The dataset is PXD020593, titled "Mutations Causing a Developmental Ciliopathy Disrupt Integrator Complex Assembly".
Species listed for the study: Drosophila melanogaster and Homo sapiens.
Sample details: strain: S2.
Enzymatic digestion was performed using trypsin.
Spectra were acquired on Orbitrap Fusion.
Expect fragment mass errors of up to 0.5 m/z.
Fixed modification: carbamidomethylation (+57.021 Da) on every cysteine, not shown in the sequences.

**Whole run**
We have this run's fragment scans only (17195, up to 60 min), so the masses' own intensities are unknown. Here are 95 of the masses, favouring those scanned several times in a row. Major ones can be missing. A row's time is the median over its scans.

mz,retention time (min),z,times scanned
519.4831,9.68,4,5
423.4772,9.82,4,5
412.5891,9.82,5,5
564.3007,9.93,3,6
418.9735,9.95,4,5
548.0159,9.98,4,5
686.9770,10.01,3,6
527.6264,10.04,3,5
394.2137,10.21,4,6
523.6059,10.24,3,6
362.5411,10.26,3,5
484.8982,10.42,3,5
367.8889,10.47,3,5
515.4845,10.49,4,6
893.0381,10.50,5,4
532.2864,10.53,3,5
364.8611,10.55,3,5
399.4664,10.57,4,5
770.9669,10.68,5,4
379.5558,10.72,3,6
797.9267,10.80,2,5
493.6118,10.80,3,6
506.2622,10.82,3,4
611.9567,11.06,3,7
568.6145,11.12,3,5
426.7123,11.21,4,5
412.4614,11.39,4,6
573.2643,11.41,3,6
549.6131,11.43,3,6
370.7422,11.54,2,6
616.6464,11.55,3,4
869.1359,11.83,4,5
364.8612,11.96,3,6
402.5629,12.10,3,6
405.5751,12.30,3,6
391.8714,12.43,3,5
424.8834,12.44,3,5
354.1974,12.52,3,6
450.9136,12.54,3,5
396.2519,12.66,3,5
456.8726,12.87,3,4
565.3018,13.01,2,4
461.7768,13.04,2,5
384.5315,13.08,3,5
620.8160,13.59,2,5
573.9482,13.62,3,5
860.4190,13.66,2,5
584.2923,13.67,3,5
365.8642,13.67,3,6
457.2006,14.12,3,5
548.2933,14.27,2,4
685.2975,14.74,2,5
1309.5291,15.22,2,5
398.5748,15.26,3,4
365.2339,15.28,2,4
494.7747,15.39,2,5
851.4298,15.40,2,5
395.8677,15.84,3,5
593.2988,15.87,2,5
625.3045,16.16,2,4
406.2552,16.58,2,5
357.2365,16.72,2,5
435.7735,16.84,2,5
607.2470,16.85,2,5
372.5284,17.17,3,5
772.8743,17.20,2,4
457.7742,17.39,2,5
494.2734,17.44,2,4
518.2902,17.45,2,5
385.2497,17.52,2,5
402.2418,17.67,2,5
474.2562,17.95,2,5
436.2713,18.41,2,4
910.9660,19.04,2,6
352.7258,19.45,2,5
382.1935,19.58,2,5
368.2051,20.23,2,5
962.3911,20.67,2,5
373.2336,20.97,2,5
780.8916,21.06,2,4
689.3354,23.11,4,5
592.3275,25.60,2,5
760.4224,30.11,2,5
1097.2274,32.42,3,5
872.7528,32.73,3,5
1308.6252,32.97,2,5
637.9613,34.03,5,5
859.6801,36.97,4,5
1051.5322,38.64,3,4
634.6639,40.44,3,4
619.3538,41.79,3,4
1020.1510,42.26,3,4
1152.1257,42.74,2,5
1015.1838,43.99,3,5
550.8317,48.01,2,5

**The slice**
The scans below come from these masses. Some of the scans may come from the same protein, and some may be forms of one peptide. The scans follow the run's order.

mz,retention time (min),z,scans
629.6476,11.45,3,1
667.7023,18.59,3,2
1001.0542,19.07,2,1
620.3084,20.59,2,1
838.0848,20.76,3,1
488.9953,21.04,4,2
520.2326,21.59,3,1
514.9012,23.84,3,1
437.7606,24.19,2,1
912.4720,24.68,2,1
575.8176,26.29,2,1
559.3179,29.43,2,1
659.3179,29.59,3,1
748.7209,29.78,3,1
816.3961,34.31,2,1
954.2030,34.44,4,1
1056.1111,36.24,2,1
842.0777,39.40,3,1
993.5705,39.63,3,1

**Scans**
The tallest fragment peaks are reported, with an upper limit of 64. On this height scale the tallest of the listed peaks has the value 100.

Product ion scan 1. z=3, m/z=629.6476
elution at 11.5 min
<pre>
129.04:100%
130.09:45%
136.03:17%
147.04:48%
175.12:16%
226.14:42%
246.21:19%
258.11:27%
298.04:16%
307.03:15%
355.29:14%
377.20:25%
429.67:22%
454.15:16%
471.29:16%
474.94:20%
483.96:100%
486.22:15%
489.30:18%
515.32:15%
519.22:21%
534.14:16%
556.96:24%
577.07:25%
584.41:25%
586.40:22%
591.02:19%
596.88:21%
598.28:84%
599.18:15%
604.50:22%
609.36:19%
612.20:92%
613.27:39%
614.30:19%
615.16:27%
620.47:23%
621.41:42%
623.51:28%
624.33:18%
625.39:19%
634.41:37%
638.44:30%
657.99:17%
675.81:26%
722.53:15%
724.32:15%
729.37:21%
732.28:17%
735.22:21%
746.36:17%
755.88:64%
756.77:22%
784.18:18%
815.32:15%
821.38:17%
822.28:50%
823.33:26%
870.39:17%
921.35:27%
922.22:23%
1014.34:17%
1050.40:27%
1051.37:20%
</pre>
Hits: {"TRPEQPKEVSDQDMVK": "99%"}
Protein: GEO07784p1 (Mpp6, Q95PE4)
Ion assignments: 147.04 = y1, 246.21 = y2, 377.20 = y3, 735.22 = y6, 822.28 = y7, 921.35 = y8, 1050.40 = y9, 638.44 = y11 2+, 815.32 = y14 2+, 258.11 = b2, 612.20 = b5, 483.96 = b8 2+, 577.07 = b10 2+, 634.41 = b11 2+, 755.88 = b13 2+, 821.38 = b14 2+, 129.04 = y1-H2O, 625.39 = b11-H2O 2+, 613.27 = b5 M+1, 823.33 = y7 M+1, 1051.37 = y9 M+1

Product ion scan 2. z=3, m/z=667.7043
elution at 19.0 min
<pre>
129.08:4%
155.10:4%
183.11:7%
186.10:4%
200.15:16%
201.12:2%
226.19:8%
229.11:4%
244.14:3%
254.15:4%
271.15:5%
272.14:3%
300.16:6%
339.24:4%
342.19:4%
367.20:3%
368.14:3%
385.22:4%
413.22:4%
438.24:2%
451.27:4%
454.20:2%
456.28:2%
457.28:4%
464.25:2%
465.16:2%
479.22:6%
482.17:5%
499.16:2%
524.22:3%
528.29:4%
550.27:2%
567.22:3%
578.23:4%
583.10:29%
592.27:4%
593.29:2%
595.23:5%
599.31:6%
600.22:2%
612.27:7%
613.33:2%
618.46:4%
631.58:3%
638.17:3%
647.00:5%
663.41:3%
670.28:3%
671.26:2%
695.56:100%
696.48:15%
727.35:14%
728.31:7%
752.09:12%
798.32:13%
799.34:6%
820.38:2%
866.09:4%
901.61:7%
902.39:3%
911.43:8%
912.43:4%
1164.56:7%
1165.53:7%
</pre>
Hits: {"AQANNLPGAPGVIAGAAAGRPK": "99%"}
Protein: Hyrax (hyx, Q9VHI1)
Ion assignments: 244.14 = y2, 457.28 = y4, 528.29 = y5, 599.31 = y6, 670.28 = y7, 727.35 = y8, 798.32 = y9, 911.43 = y10, 1164.56 = y13, 583.10 = y13 2+, 618.46 = y14 2+, 647.00 = y15 2+, 695.56 = y16 2+, 752.09 = y17 2+, 866.09 = y19 2+, 901.61 = y20 2+, 200.15 = b2, 271.15 = b3, 385.22 = b4, 499.16 = b5, 612.27 = b6, 129.08 = y1-H2O, 367.20 = b4-H2O, 482.17 = b5-NH3, 595.23 = b6-NH3, 820.38 = b9-NH3, 600.22 = y6 M+1, 613.33 = b6 M+1, 728.31 = y8 M+1, 799.34 = y9 M+1, 912.43 = y10 M+1, 1165.53 = y13 M+1

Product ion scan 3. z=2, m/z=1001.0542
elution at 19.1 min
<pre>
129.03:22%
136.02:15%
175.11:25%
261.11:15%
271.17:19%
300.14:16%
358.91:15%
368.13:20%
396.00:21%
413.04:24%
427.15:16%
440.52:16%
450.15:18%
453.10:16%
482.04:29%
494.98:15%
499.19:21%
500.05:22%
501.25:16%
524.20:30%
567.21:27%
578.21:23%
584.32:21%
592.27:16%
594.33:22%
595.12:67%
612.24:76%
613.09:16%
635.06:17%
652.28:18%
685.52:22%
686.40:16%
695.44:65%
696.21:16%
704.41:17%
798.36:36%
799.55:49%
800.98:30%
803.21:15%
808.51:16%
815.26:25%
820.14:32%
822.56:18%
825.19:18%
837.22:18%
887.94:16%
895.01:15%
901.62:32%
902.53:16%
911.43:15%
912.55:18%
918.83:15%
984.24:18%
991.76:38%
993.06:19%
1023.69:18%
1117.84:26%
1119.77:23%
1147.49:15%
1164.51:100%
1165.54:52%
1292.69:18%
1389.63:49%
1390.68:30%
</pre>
Same neutral mass as scan 2, at another charge and at about the same time. Recurring here: that scan's b3, b5, b6, y9, y10, y13, y16 2+ and y20 2+.
Hits: {"AQANNLPGAPGVIAGAAAGRPK": "90%"}
Protein: Hyrax (hyx, Q9VHI1)
Ion assignments: 798.36 = y9, 911.43 = y10, 1164.51 = y13, 1292.69 = y15, 1389.63 = y16, 695.44 = y16 2+, 901.62 = y20 2+, 271.17 = b3, 499.19 = b5, 612.24 = b6, 837.22 = b9, 129.03 = y1-H2O, 652.28 = y7-H2O, 1147.49 = y13-NH3, 368.13 = b4-NH3, 482.04 = b5-NH3, 594.33 = b6-H2O, 595.12 = b6-NH3, 584.32 = a6, 991.76 = precursor-H2O 2+, 613.09 = b6 M+1, 1165.54 = y13 M+1, 1390.68 = y16 M+1

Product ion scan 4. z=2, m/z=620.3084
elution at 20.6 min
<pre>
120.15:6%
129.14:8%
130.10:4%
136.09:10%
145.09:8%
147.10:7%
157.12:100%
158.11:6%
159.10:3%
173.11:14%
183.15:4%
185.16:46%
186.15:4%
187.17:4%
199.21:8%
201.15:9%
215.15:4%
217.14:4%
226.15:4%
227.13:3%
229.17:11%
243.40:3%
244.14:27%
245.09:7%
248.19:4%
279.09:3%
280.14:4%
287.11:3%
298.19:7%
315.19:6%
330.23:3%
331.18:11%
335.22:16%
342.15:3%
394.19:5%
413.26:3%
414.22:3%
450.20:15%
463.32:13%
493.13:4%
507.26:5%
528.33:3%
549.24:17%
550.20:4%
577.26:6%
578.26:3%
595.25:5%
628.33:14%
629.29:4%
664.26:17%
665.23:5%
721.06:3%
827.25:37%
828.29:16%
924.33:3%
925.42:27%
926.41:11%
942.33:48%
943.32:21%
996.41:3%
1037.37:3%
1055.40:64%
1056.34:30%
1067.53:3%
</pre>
Hits: {"AILDYDVDSTK": "99%"}
Protein: Hyrax (hyx, Q9VHI1)
Ion assignments: 147.10 = y1, 248.19 = y2, 335.22 = y3, 450.20 = y4, 549.24 = y5, 664.26 = y6, 827.25 = y7, 942.33 = y8, 1055.40 = y9, 528.33 = y9 2+, 185.16 = b2, 298.19 = b3, 413.26 = b4, 129.14 = y1-H2O, 924.33 = y8-H2O, 925.42 = y8-NH3, 1037.37 = y9-H2O, 280.14 = b3-H2O, 157.12 = a2, 136.09 = immonium Y, 550.20 = y5 M+1, 665.23 = y6 M+1, 828.29 = y7 M+1, 926.41 = y8-NH3 M+1, 943.32 = y8 M+1, 1056.34 = y9 M+1

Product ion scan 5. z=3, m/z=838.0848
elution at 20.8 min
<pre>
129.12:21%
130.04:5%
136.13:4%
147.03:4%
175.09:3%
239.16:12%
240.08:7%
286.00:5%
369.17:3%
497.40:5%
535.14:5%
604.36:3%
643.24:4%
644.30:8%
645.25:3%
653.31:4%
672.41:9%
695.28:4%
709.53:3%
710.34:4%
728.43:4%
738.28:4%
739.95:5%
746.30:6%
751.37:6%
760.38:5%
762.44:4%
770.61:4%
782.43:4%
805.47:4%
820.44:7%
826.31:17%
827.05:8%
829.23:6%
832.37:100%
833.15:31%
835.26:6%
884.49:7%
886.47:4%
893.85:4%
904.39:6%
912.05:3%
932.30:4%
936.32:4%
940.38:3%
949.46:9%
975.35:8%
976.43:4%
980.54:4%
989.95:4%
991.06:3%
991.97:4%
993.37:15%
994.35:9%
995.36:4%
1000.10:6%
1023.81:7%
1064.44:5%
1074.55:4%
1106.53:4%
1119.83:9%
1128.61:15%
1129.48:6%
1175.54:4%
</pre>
Hits: {"QKEETEGFKIDTLGTYHGMSLK": "99%"}
Protein: Hyrax (hyx, Q9VHI1)
Ion assignments: 147.03 = y1, 535.14 = y5, 672.41 = y6, 835.26 = y7, 936.32 = y8, 993.37 = y9, 1106.53 = y10, 604.36 = y11 2+, 782.43 = y14 2+, 884.49 = y16 2+, 1128.61 = y20 2+, 949.46 = b8, 760.38 = b13 2+, 239.16 = b2-H2O, 369.17 = b3-NH3, 129.12 = b2 2+ or y1-H2O, 1119.83 = y20-H2O 2+ or y20-NH3 2+, 832.37 = precursor-H2O 3+, 136.13 = immonium Y, 994.35 = y9 M+1

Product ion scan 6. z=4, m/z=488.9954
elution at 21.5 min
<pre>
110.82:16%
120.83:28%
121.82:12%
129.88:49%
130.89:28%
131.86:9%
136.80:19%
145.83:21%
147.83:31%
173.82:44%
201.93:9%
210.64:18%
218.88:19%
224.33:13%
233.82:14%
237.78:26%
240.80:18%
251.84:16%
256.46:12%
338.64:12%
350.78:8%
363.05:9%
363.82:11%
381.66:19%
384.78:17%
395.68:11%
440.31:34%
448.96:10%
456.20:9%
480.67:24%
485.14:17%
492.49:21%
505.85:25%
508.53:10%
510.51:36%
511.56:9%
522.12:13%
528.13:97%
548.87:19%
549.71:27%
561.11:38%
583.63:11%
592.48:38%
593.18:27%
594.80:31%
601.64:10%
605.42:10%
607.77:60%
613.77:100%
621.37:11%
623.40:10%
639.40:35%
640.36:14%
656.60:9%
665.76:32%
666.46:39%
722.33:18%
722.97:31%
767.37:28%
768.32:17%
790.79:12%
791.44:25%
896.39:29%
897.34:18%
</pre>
Hits: unidentified

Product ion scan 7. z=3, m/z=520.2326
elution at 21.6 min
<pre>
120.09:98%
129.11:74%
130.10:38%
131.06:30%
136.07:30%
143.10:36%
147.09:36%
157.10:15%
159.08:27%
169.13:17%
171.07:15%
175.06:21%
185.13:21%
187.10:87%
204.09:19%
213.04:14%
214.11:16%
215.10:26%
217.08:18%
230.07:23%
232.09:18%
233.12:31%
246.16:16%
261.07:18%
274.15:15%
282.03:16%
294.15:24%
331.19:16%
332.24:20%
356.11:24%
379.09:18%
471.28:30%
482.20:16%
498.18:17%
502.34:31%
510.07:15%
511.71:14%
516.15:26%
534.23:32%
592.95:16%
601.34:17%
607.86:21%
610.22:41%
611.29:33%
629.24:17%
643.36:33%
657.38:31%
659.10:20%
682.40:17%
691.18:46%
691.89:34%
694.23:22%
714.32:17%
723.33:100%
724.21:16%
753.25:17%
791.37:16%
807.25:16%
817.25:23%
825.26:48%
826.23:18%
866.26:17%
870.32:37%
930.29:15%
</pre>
Hits: {"ICAFHLCFSEM(+15.99)K": "99%"}
Protein: Hyrax (hyx, Q9VHI1)
Ion assignments: 147.09 = y1, 294.15 = y2, 510.07 = y4, 657.38 = y5, 817.25 = y6, 930.29 = y7, 534.23 = y8 2+, 607.86 = y9 2+, 643.36 = y10 2+, 723.33 = y11 2+, 274.15 = b2, 629.24 = b5, 129.11 = y1-H2O, 246.16 = a2, 601.34 = a5, 120.09 = immonium F

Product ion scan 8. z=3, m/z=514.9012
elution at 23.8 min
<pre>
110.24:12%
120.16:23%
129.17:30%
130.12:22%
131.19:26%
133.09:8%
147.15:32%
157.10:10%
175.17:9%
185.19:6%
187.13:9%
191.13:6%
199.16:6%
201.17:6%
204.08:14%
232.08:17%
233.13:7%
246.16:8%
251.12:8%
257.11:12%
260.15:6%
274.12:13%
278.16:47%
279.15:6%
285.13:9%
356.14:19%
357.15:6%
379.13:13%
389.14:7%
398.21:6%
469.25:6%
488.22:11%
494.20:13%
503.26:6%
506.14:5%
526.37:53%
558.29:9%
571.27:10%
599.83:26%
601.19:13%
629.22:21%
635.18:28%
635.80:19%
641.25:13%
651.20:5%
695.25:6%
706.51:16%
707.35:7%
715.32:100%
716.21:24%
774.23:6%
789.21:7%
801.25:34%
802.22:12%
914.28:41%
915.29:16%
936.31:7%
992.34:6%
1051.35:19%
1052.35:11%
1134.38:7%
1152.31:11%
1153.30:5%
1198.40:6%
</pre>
Against scan 7, the neutral mass is about 15.99 Da lighter. Recurring here: that scan's b2, b5 and y1. Shifted by that mass: that scan's y2 to 278.16, y4 to 494.20, y5 to 641.25, y6 to 801.25, y7 to 914.28.
Hits: {"ICAFHLCFSEMK": "99%"}
Protein: Hyrax (hyx, Q9VHI1)
Ion assignments: 147.15 = y1, 278.16 = y2, 204.08 = y3 2+, 494.20 = y4, 641.25 = y5, 801.25 = y6, 914.28 = y7, 1051.35 = y8, 526.37 = y8 2+, 1198.40 = y9, 599.83 = y9 2+, 635.18 = y10 2+, 715.32 = y11 2+, 274.12 = b2, 629.22 = b5, 260.15 = y2-H2O, 389.14 = y3-H2O, 246.16 = a2, 601.19 = a5, 120.16 = immonium F, 802.22 = y6 M+1, 915.29 = y7 M+1, 1052.35 = y8 M+1

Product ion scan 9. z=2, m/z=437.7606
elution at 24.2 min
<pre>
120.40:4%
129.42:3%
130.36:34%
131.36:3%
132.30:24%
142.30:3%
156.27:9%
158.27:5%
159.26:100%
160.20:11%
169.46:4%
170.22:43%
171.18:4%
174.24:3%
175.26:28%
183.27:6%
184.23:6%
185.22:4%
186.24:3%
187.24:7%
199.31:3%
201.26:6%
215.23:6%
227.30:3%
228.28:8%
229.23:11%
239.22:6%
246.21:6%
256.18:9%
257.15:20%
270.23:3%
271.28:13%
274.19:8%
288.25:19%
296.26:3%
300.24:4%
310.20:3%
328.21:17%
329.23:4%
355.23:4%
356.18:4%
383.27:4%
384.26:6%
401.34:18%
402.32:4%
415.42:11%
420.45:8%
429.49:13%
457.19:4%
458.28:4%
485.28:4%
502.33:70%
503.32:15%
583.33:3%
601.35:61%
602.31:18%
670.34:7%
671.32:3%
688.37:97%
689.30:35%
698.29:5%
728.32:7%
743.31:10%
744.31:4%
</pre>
Hits: {"WSVTLLR": "99%"}
Protein: Hyrax (hyx, Q9VHI1)
Ion assignments: 175.26 = y1, 288.25 = y2, 401.34 = y3, 502.33 = y4, 601.35 = y5, 688.37 = y6, 274.19 = b2, 270.23 = y2-H2O, 271.28 = y2-NH3, 383.27 = y3-H2O, 384.26 = y3-NH3, 485.28 = y4-NH3, 583.33 = y5-H2O, 256.18 = b2-H2O, 355.23 = b3-H2O, 246.21 = a2, 402.32 = y3 M+1, 503.32 = y4 M+1, 602.31 = y5 M+1, 689.30 = y6 M+1

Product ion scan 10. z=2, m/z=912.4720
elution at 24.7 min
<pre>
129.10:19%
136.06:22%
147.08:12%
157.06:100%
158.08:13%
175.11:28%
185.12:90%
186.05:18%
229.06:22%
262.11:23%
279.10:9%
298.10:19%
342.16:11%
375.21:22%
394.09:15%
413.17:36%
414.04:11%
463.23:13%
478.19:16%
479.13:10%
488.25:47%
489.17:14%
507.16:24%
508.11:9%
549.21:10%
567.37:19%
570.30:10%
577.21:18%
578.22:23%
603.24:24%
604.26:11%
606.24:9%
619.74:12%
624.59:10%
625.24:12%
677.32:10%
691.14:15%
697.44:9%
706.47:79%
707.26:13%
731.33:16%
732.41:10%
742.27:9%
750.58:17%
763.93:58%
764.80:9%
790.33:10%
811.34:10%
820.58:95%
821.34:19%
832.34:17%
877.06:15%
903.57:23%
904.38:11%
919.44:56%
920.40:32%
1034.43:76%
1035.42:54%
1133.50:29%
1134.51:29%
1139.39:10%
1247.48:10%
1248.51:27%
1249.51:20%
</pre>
Against scan 4, this peptide measures about 584.33 Da heavier. Shared peaks include scan 4's b2, b3 and b4. Shifted by that mass: scan 4's y1 to 731.33 (y6 here), y2 to 832.34 (y7 here), y3 to 919.44 (y8 here), y4 to 1034.43 (y9 here), y5 to 1133.50 (y10 here).
Hits: {"AILDYDVDSTKDIISR": "99%"}
Protein: Hyrax (hyx, Q9VHI1)
Ion assignments: 175.11 = y1, 262.11 = y2, 375.21 = y3, 488.25 = y4, 603.24 = y5, 731.33 = y6, 832.34 = y7, 919.44 = y8, 1034.43 = y9, 1133.50 = y10, 567.37 = y10 2+, 1248.51 = y11, 706.47 = y12 2+, 763.93 = y13 2+, 820.58 = y14 2+, 877.06 = y15 2+, 185.12 = b2, 298.10 = b3, 413.17 = b4, 691.14 = b6, 790.33 = b7, 157.06 = a2 or y1-H2O, 903.57 = precursor-H2O 2+, 136.06 = immonium Y, 414.04 = b4 M+1, 489.17 = y4 M+1, 604.26 = y5 M+1, 920.40 = y8 M+1, 1035.42 = y9 M+1, 1249.51 = y11 M+1

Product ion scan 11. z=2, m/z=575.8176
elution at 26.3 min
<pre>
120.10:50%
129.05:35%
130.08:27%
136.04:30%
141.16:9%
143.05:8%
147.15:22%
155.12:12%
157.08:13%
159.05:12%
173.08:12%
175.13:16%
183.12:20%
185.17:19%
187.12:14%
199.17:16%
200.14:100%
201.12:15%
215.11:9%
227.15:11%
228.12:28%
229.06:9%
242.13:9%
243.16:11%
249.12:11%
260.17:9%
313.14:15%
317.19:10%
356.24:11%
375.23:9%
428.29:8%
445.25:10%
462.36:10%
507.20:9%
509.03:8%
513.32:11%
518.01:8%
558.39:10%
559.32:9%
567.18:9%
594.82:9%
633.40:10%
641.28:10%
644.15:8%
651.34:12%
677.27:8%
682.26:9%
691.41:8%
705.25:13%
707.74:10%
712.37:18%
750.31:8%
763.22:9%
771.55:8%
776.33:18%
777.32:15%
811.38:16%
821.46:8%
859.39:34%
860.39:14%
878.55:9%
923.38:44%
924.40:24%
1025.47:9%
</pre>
Hits: {"NIFAM(+15.99)LQGIK": "99%"}
Protein: Hyrax (hyx, Q9VHI1)
Ion assignments: 147.15 = y1, 260.17 = y2, 317.19 = y3, 445.25 = y4, 558.39 = y5, 705.25 = y6, 776.33 = y7, 923.38 = y8, 462.36 = y8 2+, 228.12 = b2, 375.23 = b3, 129.05 = y1-H2O, 242.13 = y2-H2O, 243.16 = y2-NH3, 200.14 = a2, 120.10 = immonium F, 924.40 = y8 M+1

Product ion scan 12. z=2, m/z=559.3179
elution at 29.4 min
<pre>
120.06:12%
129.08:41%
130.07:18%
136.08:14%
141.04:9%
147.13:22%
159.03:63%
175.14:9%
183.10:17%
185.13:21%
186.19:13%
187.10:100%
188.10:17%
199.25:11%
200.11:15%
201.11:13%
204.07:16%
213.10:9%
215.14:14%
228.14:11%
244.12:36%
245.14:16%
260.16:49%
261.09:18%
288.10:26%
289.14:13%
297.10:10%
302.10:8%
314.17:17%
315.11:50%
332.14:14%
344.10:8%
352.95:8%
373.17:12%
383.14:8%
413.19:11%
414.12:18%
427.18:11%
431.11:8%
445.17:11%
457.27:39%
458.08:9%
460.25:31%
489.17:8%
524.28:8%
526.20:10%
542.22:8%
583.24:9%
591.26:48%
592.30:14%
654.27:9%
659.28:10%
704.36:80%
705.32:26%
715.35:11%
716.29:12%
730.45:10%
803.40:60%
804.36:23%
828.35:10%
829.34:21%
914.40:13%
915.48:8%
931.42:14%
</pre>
Hits: {"DAQVIMSILK": "99%"}
Protein: Transcription initiation factor TFIID subunit 9 (Taf9, Q27272)
Ion assignments: 147.13 = y1, 260.16 = y2, 373.17 = y3, 460.25 = y4, 591.26 = y5, 704.36 = y6, 352.95 = y6 2+, 803.40 = y7, 931.42 = y8, 187.10 = b2, 315.11 = b3, 414.12 = b4, 129.08 = y1-H2O, 297.10 = b3-H2O, 159.03 = a2, 592.30 = y5 M+1, 705.32 = y6 M+1, 804.36 = y7 M+1

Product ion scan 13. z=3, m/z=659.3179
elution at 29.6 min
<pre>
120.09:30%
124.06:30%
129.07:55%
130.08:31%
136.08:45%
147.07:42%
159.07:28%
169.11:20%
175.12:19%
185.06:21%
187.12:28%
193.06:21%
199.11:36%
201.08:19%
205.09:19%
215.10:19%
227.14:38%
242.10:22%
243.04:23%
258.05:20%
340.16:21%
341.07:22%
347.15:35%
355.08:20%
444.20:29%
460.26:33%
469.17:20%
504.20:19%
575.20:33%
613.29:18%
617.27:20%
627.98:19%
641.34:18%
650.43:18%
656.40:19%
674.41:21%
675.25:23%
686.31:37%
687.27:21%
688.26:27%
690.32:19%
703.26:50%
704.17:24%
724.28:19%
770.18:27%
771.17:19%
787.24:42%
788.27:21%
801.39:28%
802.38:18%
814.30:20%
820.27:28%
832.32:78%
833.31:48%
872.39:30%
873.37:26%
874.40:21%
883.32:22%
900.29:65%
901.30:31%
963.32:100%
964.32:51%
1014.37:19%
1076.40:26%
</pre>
Hits: {"GM(+15.99)NPELELLMEQDLAEK": "99%"}
Protein: GEO07784p1 (Mpp6, Q95PE4)
Ion assignments: 147.07 = y1, 347.15 = y3, 460.26 = y4, 575.20 = y5, 703.26 = y6, 832.32 = y7, 963.32 = y8, 1076.40 = y9, 205.09 = b2, 787.24 = b7, 900.29 = b8, 129.07 = y1-H2O, 258.05 = y2-H2O, 814.30 = y7-H2O, 770.18 = b7-NH3, 704.17 = y6 M+1, 788.27 = b7 M+1, 833.31 = y7 M+1, 901.30 = b8 M+1, 964.32 = y8 M+1

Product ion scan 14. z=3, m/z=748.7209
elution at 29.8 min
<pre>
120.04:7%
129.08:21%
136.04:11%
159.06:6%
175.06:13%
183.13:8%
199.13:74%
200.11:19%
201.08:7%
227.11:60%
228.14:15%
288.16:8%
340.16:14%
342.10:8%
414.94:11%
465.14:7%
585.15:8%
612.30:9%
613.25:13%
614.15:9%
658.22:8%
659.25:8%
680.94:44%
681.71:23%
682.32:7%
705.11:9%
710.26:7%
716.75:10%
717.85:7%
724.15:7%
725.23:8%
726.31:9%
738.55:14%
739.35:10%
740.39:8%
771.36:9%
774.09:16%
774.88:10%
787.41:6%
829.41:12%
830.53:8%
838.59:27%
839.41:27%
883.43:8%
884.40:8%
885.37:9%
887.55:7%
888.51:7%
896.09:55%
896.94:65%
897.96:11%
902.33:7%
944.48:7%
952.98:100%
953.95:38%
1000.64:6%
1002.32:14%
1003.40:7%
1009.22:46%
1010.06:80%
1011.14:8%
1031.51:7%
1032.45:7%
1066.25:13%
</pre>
Hits: no peptide assigned

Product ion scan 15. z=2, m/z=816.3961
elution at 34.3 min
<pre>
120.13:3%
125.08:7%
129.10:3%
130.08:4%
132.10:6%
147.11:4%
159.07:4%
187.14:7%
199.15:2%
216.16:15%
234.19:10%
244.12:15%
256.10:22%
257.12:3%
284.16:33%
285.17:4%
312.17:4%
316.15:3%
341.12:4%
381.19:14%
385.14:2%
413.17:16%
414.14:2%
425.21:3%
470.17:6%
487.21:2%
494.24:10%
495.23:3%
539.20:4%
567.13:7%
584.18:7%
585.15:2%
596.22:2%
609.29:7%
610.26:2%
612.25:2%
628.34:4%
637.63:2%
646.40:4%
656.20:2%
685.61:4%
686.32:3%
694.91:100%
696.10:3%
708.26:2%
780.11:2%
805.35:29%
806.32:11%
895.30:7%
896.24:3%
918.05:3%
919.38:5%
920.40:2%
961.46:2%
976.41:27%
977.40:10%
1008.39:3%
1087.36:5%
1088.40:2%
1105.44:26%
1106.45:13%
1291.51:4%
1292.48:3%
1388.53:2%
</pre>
Hits: {"GWPWEGNPVDIFSK": "99%"}
Protein: Hyrax (hyx, Q9VHI1)
Ion assignments: 147.11 = y1, 234.19 = y2, 381.19 = y3, 494.24 = y4, 609.29 = y5, 708.26 = y6, 805.35 = y7, 919.38 = y8, 976.41 = y9, 1105.44 = y10, 1291.51 = y11, 646.40 = y11 2+, 1388.53 = y12, 694.91 = y12 2+, 244.12 = b2, 341.12 = b3, 656.20 = b5, 129.10 = y1-H2O, 130.08 = y1-NH3, 628.34 = a5, 216.16 = a2 or y2-H2O, 120.13 = immonium F, 159.07 = immonium W, 495.23 = y4 M+1, 610.26 = y5 M+1, 806.32 = y7 M+1, 920.40 = y8 M+1, 977.40 = y9 M+1, 1106.45 = y10 M+1, 1292.48 = y11 M+1

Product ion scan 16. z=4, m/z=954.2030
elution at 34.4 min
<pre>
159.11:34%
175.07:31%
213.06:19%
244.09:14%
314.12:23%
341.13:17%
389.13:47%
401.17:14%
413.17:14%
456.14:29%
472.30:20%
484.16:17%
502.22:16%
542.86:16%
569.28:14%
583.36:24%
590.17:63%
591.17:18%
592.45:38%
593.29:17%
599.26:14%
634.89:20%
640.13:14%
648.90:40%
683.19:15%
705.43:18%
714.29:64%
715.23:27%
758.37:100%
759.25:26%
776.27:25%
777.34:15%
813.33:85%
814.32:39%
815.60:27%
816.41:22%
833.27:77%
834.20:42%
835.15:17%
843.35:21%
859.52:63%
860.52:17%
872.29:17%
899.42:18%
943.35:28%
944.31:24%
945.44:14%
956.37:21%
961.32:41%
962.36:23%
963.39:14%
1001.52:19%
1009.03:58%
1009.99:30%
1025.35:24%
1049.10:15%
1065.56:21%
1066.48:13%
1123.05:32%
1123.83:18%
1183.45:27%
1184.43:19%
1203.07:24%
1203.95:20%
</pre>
Hits: {"LMRPTDVPDTGLLCDLLWSDPDKDVQGWGENDR": "70%", "IMRPTDVPDTGLLCDLLWSDPDKDVQGWGENDR": "25%"}
Leucine and isoleucine cannot be told apart here.
Protein: Serine/threonine-protein phosphatase beta isoform (flw, P48462) (or a close relative)
Ion assignments under the best match: 175.07 = y1, 590.17 = y5, 776.27 = y6, 389.13 = y6 2+, 833.27 = y7, 961.32 = y8, 758.37 = y13 2+, 859.52 = y15 2+, 1009.03 = y17 2+, 1065.56 = y18 2+, 1123.05 = y19 2+, 1203.07 = y20 2+, 401.17 = b3, 599.26 = b5, 714.29 = b6, 813.33 = b7, 1025.35 = b9, 1183.45 = b11, 592.45 = b11 2+, 648.90 = b12 2+, 705.43 = b13 2+, 899.42 = b16 2+, 956.37 = b17 2+, 1049.10 = b18 2+, 943.35 = y8-H2O or y16-H2O 2+, 159.11 = immonium W, 591.17 = y5 M+1, 715.23 = b6 M+1, 777.34 = y6 M+1, 814.32 = b7 M+1, 834.20 = y7 M+1, 962.36 = y8 M+1, 1184.43 = b11 M+1

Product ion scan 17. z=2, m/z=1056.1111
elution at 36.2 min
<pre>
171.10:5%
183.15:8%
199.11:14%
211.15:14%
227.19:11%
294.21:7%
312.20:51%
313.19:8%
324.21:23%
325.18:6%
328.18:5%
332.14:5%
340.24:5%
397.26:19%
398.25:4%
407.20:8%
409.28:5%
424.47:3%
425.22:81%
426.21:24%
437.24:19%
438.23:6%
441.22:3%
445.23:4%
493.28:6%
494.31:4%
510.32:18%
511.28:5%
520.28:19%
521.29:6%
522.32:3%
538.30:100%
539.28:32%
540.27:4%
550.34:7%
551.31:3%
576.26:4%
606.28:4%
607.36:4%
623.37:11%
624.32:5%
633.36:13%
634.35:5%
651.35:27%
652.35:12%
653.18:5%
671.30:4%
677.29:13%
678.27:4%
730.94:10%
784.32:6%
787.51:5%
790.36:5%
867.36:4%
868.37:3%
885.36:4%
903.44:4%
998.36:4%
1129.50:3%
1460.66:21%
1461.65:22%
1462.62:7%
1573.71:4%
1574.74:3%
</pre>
Hits: {"TPIIIIPSANTSLITMLNAK": "99%"}
Protein: Hyrax (hyx, Q9VHI1)
Ion assignments: 332.14 = y3, 445.23 = y4, 576.26 = y5, 677.29 = y6, 790.36 = y7, 903.44 = y8, 1460.66 = y14, 730.94 = y14 2+, 1573.71 = y15, 787.51 = y15 2+, 199.11 = b2, 312.20 = b3, 425.22 = b4, 538.30 = b5, 651.35 = b6, 294.21 = b3-H2O, 407.20 = b4-H2O, 520.28 = b5-H2O, 633.36 = b6-H2O, 171.10 = a2, 397.26 = a4, 510.32 = a5, 623.37 = a6, 426.21 = b4 M+1, 539.28 = b5 M+1, 652.35 = b6 M+1, 678.27 = y6 M+1, 1461.65 = y14 M+1, 1574.74 = y15 M+1

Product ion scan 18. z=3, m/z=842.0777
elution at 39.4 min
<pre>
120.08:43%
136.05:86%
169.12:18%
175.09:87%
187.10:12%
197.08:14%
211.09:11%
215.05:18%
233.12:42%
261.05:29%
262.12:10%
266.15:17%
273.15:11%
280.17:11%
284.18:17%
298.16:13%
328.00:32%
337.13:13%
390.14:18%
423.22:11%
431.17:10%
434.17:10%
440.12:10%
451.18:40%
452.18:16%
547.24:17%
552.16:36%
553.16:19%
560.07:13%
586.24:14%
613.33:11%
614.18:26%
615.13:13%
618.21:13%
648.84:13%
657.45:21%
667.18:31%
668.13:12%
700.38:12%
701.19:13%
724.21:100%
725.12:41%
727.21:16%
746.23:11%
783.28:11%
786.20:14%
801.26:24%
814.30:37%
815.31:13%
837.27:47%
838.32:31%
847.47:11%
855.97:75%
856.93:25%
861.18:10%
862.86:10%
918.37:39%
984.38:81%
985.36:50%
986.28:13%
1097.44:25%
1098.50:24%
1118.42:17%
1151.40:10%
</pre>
Hits: {"LFEYGGFPPAANYLFLGDYVDR": "99%"}
Protein: Serine/threonine-protein phosphatase beta isoform (flw, P48462)
Ion assignments: 175.09 = y1, 552.16 = y4, 724.21 = y6, 837.27 = y7, 984.38 = y8, 1097.44 = y9, 855.97 = y15 2+, 261.05 = b2, 390.14 = b3, 814.30 = b7, 1118.42 = b20 2+, 233.12 = a2, 667.18 = y5 or b6, 120.08 = immonium F, 136.05 = immonium Y, 725.12 = y6 M+1, 815.31 = b7 M+1, 838.32 = y7 M+1, 985.36 = y8 M+1

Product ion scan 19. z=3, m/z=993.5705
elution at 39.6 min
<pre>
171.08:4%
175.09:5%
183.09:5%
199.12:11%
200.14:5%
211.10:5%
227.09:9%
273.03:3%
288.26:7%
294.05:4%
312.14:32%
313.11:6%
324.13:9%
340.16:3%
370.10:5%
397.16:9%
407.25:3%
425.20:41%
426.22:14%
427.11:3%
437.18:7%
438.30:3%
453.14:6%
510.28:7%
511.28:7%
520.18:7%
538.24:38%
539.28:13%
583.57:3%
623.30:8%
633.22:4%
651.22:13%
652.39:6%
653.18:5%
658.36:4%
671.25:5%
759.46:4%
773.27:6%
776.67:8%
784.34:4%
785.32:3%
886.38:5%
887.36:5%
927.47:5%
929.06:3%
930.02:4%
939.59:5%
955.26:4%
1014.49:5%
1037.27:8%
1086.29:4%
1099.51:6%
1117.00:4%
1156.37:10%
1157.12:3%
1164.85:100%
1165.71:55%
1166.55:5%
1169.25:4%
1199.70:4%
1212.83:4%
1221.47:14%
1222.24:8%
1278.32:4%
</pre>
Against scan 17, the neutral mass is about 867.48 Da heavier. Recurring here: that scan's b2, b3, b4, b5 and b6. Moved by the same mass, divided by the ion's charge: that scan's y3 to 1199.70 (y10 here), y14 2+ to 1164.85 (y21 2+ here), y15 2+ to 1221.47 (y22 2+ here).
Hits: {"TPIIIIPSANTSLITMLNAKDILQELR": "99%"}
Protein: Hyrax (hyx, Q9VHI1)
Ion assignments: 175.09 = y1, 288.26 = y2, 658.36 = y5, 886.38 = y7, 1014.49 = y8, 1199.70 = y10, 1037.27 = y18 2+, 1164.85 = y21 2+, 1221.47 = y22 2+, 199.12 = b2, 312.14 = b3, 425.20 = b4, 538.24 = b5, 651.22 = b6, 294.05 = b3-H2O, 407.25 = b4-H2O, 171.08 = a2, 397.16 = a4, 426.22 = b4 M+1, 539.28 = b5 M+1

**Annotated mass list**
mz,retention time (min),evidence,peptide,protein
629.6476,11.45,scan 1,TRPEQPKEVSDQDMVK,Mpp6
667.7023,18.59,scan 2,AQANNLPGAPGVIAGAAAGRPK,hyx
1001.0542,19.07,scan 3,AQANNLPGAPGVIAGAAAGRPK,hyx
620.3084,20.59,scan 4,AILDYDVDSTK,hyx
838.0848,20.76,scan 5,QKEETEGFKIDTLGTYHGMSLK,hyx
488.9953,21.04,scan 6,unlabelled,-
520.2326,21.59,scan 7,ICAFHLCFSEM(+15.99)K,hyx
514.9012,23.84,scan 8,ICAFHLCFSEMK,hyx
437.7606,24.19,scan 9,WSVTLLR,hyx
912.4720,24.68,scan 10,AILDYDVDSTKDIISR,hyx
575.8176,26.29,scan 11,NIFAM(+15.99)LQGIK,hyx
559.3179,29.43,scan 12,DAQVIMSILK,Taf9
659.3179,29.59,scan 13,GM(+15.99)NPELELLMEQDLAEK,Mpp6
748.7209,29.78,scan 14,unlabelled,-
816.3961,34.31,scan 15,GWPWEGNPVDIFSK,hyx
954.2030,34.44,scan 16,LMRPTDVPDTGLLCDLLWSDPDKDVQGWGENDR (I or L uncertain),flw (or a close relative)
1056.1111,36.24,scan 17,TPIIIIPSANTSLITMLNAK,hyx
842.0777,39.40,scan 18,LFEYGGFPPAANYLFLGDYVDR,flw
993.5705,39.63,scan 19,TPIIIIPSANTSLITMLNAKDILQELR,hyx

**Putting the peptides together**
- Scans 1 and 13: 2 peptides of GEO07784p1 (Mpp6, Q95PE4). These scans cover residues 75-91 and 95-110 of its 162 residues.
- Scans 2, 3, 4, 5, 7, 8, 9, 10, 11, 15, 17 and 19: 10 peptides of Hyrax (hyx, Q9VHI1). These scans cover residues 212-227, 248-257, 301-322, 334-355, 378-404, 466-491 and 499-505 of its 538 residues.
- Scans 16 and 18: 2 peptides of Serine/threonine-protein phosphatase beta isoform (flw, P48462). These scans cover residues 74-95 and 188-220 of its 330 residues. 1 of the peptides could also come from a close relative.